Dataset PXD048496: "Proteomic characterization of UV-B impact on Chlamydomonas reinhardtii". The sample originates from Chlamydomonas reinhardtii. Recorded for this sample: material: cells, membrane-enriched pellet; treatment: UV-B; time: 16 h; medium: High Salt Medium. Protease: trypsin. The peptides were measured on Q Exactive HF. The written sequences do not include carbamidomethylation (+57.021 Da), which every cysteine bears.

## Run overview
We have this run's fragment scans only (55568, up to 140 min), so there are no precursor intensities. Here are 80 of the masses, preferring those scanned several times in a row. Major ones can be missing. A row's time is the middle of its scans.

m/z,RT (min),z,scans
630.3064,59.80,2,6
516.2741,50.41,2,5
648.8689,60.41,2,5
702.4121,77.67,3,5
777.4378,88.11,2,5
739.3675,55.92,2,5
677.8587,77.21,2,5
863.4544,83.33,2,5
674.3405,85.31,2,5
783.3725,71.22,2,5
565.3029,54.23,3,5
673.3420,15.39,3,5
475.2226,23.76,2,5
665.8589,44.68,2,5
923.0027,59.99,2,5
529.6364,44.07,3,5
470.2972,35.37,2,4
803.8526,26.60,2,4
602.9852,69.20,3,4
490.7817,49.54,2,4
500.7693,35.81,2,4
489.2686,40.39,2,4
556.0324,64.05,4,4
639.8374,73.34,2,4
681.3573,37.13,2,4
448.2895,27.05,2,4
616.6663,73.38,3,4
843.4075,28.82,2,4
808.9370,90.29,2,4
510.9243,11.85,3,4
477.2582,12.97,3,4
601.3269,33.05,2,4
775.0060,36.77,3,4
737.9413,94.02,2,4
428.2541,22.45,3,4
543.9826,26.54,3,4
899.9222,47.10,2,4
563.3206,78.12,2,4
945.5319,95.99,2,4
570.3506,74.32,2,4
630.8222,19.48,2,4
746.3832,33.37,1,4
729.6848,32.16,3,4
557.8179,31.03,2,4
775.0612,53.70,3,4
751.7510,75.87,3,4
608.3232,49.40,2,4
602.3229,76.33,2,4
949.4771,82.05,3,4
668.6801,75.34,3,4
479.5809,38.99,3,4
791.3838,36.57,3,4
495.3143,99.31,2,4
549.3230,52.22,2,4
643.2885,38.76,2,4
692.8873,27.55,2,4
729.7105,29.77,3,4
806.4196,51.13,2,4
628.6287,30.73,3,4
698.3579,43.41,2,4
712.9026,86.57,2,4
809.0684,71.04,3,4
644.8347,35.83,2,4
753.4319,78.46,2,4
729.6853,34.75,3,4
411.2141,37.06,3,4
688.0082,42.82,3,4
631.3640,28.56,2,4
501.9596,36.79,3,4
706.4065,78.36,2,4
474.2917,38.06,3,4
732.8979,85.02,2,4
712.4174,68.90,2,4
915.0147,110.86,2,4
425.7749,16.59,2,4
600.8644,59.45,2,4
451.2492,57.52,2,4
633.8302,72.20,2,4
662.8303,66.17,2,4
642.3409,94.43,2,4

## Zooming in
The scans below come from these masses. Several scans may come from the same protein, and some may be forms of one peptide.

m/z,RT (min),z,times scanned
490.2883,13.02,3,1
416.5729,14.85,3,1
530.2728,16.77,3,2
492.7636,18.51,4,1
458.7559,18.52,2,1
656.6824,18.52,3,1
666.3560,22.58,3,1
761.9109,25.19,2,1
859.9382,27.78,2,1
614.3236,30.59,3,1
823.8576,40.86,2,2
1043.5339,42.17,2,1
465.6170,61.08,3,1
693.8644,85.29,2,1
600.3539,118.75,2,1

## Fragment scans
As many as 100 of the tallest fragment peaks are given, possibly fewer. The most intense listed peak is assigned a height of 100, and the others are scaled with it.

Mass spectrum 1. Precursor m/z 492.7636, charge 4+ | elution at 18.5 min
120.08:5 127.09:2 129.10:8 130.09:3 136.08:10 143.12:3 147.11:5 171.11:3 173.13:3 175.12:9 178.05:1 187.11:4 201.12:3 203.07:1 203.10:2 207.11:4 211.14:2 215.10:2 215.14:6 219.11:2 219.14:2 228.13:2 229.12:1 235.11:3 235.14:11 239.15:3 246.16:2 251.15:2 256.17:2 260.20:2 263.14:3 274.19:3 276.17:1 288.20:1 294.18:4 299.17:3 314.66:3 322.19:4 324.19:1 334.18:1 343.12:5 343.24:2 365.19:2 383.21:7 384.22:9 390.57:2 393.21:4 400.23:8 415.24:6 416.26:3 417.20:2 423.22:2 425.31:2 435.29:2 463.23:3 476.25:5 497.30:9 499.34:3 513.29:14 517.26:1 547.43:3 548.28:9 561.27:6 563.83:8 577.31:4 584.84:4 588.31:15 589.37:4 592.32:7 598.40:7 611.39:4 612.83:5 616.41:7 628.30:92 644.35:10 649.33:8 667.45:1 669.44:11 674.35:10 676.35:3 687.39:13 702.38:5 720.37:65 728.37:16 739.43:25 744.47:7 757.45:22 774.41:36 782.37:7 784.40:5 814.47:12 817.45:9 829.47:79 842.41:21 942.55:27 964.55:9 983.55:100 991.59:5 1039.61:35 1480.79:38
Labelled peaks: y1 +K (147.11) | y3 +PV (343.24) | y4 +R (499.34) | y5 +V (598.40) | y6 +A (669.44) | y7 +C (829.47) | y7^2 (415.24) | y8 +L (942.55) | y9 +P (1039.61) | y10^2 +S (563.83) | y13^2 +DVD (728.37) | b2 +VR (256.17) | b5 +QED (628.30) | b5^2 (314.66) | b7 +VD (842.41) | y1-H2O (129.10) | y1-NH3 (130.09) | y11-NH3^2 (612.83) | y14-NH3^2 (784.40) | b2-NH3 (239.15) | b2-NH3^2 (120.08)
Leading candidate: VRQEDVDSPLCAVRPVK
Estimated confidence: firm
Protein: ATP synthase gamma chain, chloroplastic (ATPC, P12113)

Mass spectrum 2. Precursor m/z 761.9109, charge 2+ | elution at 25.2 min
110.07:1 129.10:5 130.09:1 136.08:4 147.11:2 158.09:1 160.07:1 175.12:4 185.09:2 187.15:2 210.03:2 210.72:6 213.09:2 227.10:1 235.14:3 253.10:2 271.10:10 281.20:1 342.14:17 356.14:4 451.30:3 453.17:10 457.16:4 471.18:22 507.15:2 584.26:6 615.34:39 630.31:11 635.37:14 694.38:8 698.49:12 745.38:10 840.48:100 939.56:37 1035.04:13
Labelled peaks: y1 +K (147.11) | y5 (615.34) | y7 +PK (840.48) | y8 +V (939.56) | b2 +(+27.99)-NQ (271.10) | b3 +A (342.14) | b4 +E (471.18) | b5 +I (584.26) | y1-H2O (129.10) | y1-NH3 (130.09) | b2-H2O (253.10) | b4-H2O (453.17) | internal-PE (227.10) | internal-PEE (356.14)
Leading candidate: (+27.99)-NQAEIVPKPEEIK
Estimated confidence: good
Protein: 40S ribosomal protein S8 (CHLRE_06g272800v5, A8HVQ1)

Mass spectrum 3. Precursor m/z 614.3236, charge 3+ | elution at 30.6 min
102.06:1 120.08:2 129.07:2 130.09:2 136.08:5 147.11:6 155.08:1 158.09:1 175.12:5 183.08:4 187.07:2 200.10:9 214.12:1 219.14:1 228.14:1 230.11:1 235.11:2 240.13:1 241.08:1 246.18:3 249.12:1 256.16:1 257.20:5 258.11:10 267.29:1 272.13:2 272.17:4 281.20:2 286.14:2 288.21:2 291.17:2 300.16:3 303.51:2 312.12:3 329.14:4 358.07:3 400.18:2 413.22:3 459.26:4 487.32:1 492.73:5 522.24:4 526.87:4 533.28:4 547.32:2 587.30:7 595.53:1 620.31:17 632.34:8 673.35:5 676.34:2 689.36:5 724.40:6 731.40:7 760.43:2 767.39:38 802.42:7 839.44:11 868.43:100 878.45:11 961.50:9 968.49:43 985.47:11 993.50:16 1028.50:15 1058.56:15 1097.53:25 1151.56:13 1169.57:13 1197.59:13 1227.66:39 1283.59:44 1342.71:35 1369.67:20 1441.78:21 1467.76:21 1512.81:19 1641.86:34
Labelled peaks: y1 +K (147.11) | y2 +V (246.18) | y12 (1342.71) | y13 +V (1441.78) | y14 +A (1512.81) | y15 +E (1641.86) | b2 +AQ (200.10) | b3 +E (329.14) | b4 +A (400.18) | b12^2 (620.31) | y1-NH3 (130.09) | b2-NH3 (183.08) | b3-NH3 (312.12) | internal-EAV (300.16) | immonium E (102.06) | immonium F (120.08)
Leading candidate: AQEAVVN(-17.03)GRPFSENLVK
Estimated confidence: speculative
Alternative assignments: AQEAVVNGRPFSEN(-17.03)LVK [speculative]
The peaks do not settle the modification site.
Protein: ATP synthase gamma chain, chloroplastic (ATPC, P12113), if the peptide is right

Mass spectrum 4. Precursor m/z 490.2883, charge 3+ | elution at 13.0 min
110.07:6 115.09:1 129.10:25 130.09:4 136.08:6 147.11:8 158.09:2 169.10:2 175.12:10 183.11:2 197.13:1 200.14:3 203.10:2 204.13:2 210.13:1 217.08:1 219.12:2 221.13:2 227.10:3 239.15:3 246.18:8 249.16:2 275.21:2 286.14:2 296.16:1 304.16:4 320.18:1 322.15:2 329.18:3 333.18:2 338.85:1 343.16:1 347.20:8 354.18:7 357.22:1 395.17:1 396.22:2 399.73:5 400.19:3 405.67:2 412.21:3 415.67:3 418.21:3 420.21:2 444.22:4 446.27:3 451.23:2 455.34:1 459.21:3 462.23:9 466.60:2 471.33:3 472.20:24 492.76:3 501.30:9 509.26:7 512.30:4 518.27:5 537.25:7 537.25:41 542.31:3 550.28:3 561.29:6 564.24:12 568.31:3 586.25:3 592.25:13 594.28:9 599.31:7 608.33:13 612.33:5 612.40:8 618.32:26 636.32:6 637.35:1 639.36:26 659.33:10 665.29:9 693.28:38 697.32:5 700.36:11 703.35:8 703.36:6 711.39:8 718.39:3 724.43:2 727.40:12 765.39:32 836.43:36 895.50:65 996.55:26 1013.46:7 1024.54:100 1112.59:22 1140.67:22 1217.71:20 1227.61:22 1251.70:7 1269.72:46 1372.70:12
Labelled peaks: y1 +K (147.11) | y2 +V (246.18) | y4 +AE (446.27) | y11 (1140.67) | y12 +E (1269.72) | b2 +AK (200.14) | b3 +E (329.18) | b10^2 (512.30) | y1-H2O (129.10) | y1-NH3 (130.09) | y3-H2O (357.22) | y12-H2O (1251.70) | b2-NH3 (183.11) | b4-H2O (412.21)
Leading candidate: AKETGRPGLIAEVK
Estimated confidence: good
Protein: indole-3-glycerol-phosphate synthase (CHLRE_13g602350v5, A0A2K3D197)

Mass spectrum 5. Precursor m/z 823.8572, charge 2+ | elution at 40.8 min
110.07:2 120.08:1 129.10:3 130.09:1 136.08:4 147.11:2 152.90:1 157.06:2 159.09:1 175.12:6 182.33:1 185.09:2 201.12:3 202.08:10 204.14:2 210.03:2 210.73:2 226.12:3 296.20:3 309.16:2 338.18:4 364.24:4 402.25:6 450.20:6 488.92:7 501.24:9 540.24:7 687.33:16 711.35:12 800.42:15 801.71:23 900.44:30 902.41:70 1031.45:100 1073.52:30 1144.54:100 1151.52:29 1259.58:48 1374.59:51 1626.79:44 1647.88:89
Labelled peaks: y1 +R (175.12) | y2 +Y (338.18) | y3 +Y (501.24) | y4 +W (687.33) | y6 +SQ (902.41) | y7 +E (1031.45) | y8 +L (1144.54) | y9 +D (1259.58) | y10 +D (1374.59) | b2 +SN (202.08) | immonium Y (136.08) | immonium W (159.09)
Leading candidate: SNADDLESQWYYR
Estimated confidence: firm
Protein: Fatty acid desaturase domain-containing protein (CHLRE_09g397250v5, A0A2K3DD32)

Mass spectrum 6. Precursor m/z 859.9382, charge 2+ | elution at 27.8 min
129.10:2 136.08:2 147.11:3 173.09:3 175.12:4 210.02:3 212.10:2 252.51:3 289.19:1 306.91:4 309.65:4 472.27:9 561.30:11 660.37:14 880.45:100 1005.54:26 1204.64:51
Labelled peaks: y1 +K (147.11) | y3 +AA (289.19) | y7 (561.30) | y8 +V (660.37) | y10 +GY (880.45) | y14 (1204.64) | b2 +TA (173.09) | y1-H2O (129.10) | internal-GPG (212.10) | immonium Y (136.08)
Leading candidate: TALGDGPGGIGYVSGGAAAK
Estimated confidence: good
Protein: PHD-type domain-containing protein (CHLRE_16g694208v5, A0A2K3CSE1)

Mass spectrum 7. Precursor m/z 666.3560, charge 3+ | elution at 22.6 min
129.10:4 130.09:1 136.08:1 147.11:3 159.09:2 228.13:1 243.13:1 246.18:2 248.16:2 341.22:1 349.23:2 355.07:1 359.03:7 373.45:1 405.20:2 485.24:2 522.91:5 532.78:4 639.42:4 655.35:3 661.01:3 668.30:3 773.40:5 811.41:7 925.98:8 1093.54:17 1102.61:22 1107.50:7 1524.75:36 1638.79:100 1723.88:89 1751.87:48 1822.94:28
Labelled peaks: y1 +K (147.11) | y2 +V (246.18) | b4 (485.24) | b6 +AV (655.35) | b10^2 (532.78) | b14 (1524.75) | b15 +N (1638.79) | b16 +L (1751.87) | b17^2 +V (925.98) | y1-H2O (129.10) | y1-NH3 (130.09) | y17-H2O (1822.94) | a16 (1723.88) | internal-NL (228.13)
Leading candidate: RAQEAVVN(-17.03)GRPFSENLVK
Estimated confidence: speculative
Protein: ATP synthase gamma chain, chloroplastic (ATPC, P12113), if the peptide is right

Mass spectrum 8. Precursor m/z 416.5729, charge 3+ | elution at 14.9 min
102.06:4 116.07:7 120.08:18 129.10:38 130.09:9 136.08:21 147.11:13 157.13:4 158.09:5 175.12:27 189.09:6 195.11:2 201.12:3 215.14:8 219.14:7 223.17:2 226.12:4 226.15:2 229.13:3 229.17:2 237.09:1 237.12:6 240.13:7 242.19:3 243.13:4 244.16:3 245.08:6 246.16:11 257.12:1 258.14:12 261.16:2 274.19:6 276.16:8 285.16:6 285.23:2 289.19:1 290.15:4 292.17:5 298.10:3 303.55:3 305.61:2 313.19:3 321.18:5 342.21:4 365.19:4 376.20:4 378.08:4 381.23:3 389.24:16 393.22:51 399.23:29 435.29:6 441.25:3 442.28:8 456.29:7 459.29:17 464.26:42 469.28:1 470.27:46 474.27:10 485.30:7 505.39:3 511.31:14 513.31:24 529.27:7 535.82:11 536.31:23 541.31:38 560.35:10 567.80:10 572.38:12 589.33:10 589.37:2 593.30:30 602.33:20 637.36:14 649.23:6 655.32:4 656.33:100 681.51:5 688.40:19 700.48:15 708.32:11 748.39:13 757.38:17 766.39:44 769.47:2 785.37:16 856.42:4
Labelled peaks: y1 +K (147.11) | y3 +AA (289.19) | y5 +VA (459.29) | y6 +L (572.38) | y7 +K (700.48) | y11^2 (567.80) | b2 +IT (215.14) | y1-H2O (129.10) | y1-NH3 (130.09) | y2-NH3 (201.12) | y4-H2O (342.21)
Leading candidate: ITDAM(+15.99)KLVAAAK
Estimated confidence: good
Protein: ATP synthase gamma chain, chloroplastic (ATPC, P12113)
Probable co-eluting peptide: RLEAADEAFAR/3 at m/z 416.88, with y1 (175.12) | y2 (246.16) | y3 (393.22) | b3 (399.23) | y4 (464.26) | b4 (470.27) | b5 (541.31) | y5 (593.30) | b6 (656.33)

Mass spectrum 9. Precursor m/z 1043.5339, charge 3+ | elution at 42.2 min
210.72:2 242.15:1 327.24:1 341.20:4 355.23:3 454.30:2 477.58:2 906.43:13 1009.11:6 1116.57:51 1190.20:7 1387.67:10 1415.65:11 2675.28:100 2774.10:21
Labelled peaks: y8 (906.43) | y10 +PL (1116.57) | y30 (2675.28) | y31^2 +V (1387.67) | b3 +LAG (242.15) | b4 +L (355.23) | b5 +V (454.30) | a4 (327.24)
Leading candidate: LAGLVPERPQPGGGGAAGGAGGGGAPLPYEEAAAR
Estimated confidence: tentative
Protein: Spermatogenesis-associated protein 20-like TRX domain-containing protein (CHLRE_07g331250v5, A0A2K3DJW1), if the peptide is right

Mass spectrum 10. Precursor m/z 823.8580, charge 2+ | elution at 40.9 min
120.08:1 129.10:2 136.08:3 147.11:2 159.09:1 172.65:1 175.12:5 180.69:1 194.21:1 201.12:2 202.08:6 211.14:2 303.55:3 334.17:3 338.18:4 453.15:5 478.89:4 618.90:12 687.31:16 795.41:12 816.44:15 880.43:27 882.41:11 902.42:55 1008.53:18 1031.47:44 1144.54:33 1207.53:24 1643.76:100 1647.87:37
Same precursor as scan 5 and at about the same time. Shared peaks include scan 5's b2, y1, y2, y4, y6, y7 and y8.
Labelled peaks: y1 +R (175.12) | y2 +Y (338.18) | y4 +WY (687.31) | y6 +SQ (902.42) | y7 +E (1031.47) | y8 +L (1144.54) | b2 +SN (202.08) | immonium Y (136.08) | immonium W (159.09)
Leading candidate: SNADDLESQWYYR
Estimated confidence: firm
Protein: Fatty acid desaturase domain-containing protein (CHLRE_09g397250v5, A0A2K3DD32)

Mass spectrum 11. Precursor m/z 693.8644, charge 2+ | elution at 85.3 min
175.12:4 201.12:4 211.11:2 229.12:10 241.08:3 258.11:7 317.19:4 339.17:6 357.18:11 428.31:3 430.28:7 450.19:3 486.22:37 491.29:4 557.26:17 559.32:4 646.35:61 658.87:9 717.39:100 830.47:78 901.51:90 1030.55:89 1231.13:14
Labelled peaks: y1 +R (175.12) | y3 +AA (317.19) | y4 +L (430.28) | y5 +E (559.32) | y6 +S (646.35) | y7 +A (717.39) | y8 +L (830.47) | y9 +A (901.51) | y10 +E (1030.55) | b2 +(+27.99)-SL (229.12) | b3 +Q (357.18) | b4 +E (486.22) | b5 +A (557.26) | b2-H2O (211.11) | b3-H2O (339.17) | a2 (201.12) | internal-QE (258.11)
Leading candidate: (+27.99)-SLQEALASELAAR
Estimated confidence: good
Protein: ATP synthase gamma chain, chloroplastic (ATPC, P12113)

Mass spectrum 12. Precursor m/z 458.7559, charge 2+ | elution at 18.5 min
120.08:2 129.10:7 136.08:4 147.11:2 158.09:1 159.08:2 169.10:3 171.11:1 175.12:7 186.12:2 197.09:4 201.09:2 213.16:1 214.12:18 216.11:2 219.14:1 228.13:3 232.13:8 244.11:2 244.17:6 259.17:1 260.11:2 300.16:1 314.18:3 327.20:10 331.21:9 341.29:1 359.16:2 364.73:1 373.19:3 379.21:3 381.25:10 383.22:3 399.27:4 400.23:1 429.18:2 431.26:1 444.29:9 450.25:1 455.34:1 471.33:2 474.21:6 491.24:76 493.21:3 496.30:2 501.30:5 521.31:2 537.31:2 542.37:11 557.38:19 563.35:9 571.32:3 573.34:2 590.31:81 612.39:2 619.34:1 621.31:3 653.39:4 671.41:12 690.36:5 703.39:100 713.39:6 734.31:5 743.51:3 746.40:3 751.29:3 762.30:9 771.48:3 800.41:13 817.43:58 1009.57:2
Labelled peaks: y1 +R (175.12) | y3 +VG (331.21) | y4 +C (491.24) | y5 +V (590.31) | y6 +L (703.39) | y7 +N (817.43) | b2 +VN (214.12) | b3 +L (327.20) | y1-NH3 (158.09) | y3-NH3 (314.18) | y4-NH3 (474.21) | y7-NH3 (800.41) | b2-NH3 (197.09) | a2 (186.12) | internal-LV (213.16) | internal-NL (228.13) | internal-VC (260.11) | internal-LVC (373.19)
Leading candidate: VNLVCVGR
Estimated confidence: firm
Protein: ATP synthase gamma chain, chloroplastic (ATPC, P12113)

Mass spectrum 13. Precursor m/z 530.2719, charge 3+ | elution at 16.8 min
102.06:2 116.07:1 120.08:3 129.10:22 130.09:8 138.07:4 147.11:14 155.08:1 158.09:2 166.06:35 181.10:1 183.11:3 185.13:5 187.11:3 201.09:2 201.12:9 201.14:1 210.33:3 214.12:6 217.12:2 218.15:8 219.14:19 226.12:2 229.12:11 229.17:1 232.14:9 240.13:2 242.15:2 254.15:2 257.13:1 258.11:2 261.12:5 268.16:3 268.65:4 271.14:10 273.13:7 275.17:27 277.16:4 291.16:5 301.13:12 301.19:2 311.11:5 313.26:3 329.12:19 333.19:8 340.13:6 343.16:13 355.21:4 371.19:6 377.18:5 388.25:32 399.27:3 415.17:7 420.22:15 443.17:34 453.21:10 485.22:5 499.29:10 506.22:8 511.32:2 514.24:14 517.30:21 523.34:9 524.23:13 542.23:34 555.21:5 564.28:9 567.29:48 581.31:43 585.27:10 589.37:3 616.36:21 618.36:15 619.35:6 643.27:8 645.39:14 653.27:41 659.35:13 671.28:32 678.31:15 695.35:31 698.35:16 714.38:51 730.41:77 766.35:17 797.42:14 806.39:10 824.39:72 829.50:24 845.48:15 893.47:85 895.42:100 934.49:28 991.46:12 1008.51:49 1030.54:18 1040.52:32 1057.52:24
Labelled peaks: y2 +GR (232.14) | y3 +T (333.19) | y4 +S (420.22) | y5 +F (567.29) | y6 +Q (695.35) | y7 +E (824.39) | y8 +A (895.42) | y9 +L (1008.51) | b5 (581.31) | b5^2 (291.16) | y1-NH3 (158.09) | y6-NH3 (678.31) | y7-H2O (806.39) | b5-NH3 (564.28) | internal-DSH (340.13) | internal-LDSH (453.21) | immonium E (102.06) | immonium F (120.08)
Leading candidate: KLDSHLAEQFSTGR
Estimated confidence: firm
Protein: 40S ribosomal protein S8 (CHLRE_06g272800v5, A8HVQ1)

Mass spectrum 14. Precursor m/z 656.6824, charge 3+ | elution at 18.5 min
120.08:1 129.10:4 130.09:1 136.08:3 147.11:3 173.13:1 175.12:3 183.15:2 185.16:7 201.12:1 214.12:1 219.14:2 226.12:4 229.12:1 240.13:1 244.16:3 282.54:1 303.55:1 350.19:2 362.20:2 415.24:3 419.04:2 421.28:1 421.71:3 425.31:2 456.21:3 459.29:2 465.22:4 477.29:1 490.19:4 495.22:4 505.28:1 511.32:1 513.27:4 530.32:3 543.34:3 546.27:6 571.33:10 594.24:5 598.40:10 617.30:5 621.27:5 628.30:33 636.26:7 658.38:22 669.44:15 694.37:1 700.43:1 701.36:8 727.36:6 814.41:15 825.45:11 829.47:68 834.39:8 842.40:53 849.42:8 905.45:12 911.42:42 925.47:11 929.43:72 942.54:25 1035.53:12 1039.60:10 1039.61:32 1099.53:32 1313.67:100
The same neutral mass as scan 1, in a different charge state and at about the same time. Shared peaks include that scan's b7, y1, y5, y6, y7, y7^2, y8 and y9.
Labelled peaks: y1 +K (147.11) | y5 (598.40) | y6 +A (669.44) | y7 +C (829.47) | y7^2 (415.24) | y8 +L (942.54) | y9 +P (1039.61) | b4 (513.27) | b5 +D (628.30) | b7 +VD (842.40) | b7^2 (421.71) | b8 +S (929.43) | b8^2 (465.22) | y1-H2O (129.10) | y1-NH3 (130.09) | b2-NH3^2 (120.08) | b8-H2O (911.42) | b8-H2O^2 (456.21) | a7 (814.41)
Leading candidate: VRQEDVDSPLCAVRPVK
Estimated confidence: firm
Protein: ATP synthase gamma chain, chloroplastic (ATPC, P12113)

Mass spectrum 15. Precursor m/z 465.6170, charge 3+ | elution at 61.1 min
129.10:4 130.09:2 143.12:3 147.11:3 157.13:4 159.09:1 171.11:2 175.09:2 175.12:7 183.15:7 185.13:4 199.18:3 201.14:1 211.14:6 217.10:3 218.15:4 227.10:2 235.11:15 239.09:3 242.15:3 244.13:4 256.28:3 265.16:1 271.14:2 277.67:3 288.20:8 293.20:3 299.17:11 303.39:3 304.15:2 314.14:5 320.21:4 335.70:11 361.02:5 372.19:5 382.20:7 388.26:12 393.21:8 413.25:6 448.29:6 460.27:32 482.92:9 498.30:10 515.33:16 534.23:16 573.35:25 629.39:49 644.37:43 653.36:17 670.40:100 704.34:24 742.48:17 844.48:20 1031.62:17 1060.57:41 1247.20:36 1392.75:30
Labelled peaks: y1 +K (147.11) | y2 +A (218.15) | y4 +GL (388.26) | y6 +LQ (629.39) | y7 +L (742.48) | b2 +DK (244.13) | b3 +Q (372.19) | b6 +PLA (653.36) | y1-H2O (129.10) | y1-NH3 (130.09) | b2-NH3 (227.10)
Leading candidate: DKQPLALLQGLAK
Estimated confidence: firm
Protein: indole-3-glycerol-phosphate synthase (CHLRE_13g602350v5, A0A2K3D197)

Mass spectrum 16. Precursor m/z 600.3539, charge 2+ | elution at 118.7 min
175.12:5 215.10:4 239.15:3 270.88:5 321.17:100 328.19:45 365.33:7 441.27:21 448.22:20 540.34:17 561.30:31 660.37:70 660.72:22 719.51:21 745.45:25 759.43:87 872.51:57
Labelled peaks: y1 +R (175.12) | y4 +TGD (448.22) | y5 +L (561.30) | y6 +V (660.37) | y7 +V (759.43) | y8 +L (872.51) | b2 +(+27.99)-SV (215.10) | b3 +L (328.19) | b4 +L (441.27) | b5 +V (540.34)
Leading candidate: (+27.99)-SVLLVVLTGDR
Estimated confidence: good
Protein: ATP synthase gamma chain, chloroplastic (ATPC, P12113)

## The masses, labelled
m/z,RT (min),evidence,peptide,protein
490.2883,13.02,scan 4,AKETGRPGLIAEVK,indole-3-glycerol-phosphate synthase (A0A2K3D197)
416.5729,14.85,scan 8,ITDAM(+15.99)KLVAAAK,ATPC
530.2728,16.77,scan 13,KLDSHLAEQFSTGR,40S ribosomal protein S8 (A8HVQ1)
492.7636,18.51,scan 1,VRQEDVDSPLCAVRPVK,ATPC
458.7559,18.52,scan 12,VNLVCVGR,ATPC
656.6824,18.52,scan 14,VRQEDVDSPLCAVRPVK,ATPC
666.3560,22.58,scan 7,RAQEAVVN(-17.03)GRPFSENLVK (only a guess),"ATPC, if the peptide is right"
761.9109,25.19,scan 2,(+27.99)-NQAEIVPKPEEIK,40S ribosomal protein S8 (A8HVQ1)
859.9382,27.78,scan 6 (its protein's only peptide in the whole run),TALGDGPGGIGYVSGGAAAK,PHD-type domain-containing protein (A0A2K3CSE1) (rests on one peptide)
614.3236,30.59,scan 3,AQEAVVN(-17.03)GRPFSENLVK (only a guess),"ATPC, if the peptide is right"
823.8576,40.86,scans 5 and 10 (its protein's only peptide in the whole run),SNADDLESQWYYR,Fatty acid desaturase domain-containing protein (A0A2K3DD32) (rests on one peptide)
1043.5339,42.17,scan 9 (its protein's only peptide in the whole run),LAGLVPERPQPGGGGAAGGAGGGGAPLPYEEAAAR (uncertain),"Spermatogenesis-associated protein 20-like TRX domain-containing protein (A0A2K3DJW1), if the peptide is right (rests on one peptide)"
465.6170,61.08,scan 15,DKQPLALLQGLAK,indole-3-glycerol-phosphate synthase (A0A2K3D197)
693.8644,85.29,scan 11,(+27.99)-SLQEALASELAAR,ATPC
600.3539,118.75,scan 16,(+27.99)-SVLLVVLTGDR,ATPC

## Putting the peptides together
- Scans 1, 8, 11, 12, 14 and 16: 5 peptides of ATP synthase gamma chain, chloroplastic (ATPC, P12113). These scans cover residues 53-64, 93-120, 148-155 and 300-312 of its 358 residues. Scans 3 and 7 may belong here too.
- Scans 2 and 13: 2 peptides of 40S ribosomal protein S8 (CHLRE_06g272800v5, A8HVQ1). These scans cover residues 126-138 and 155-168 of its 208 residues.
- Scans 4 and 15: 2 peptides of indole-3-glycerol-phosphate synthase (CHLRE_13g602350v5, A0A2K3D197). These scans cover residues 88-100 and 116-129 of its 340 residues.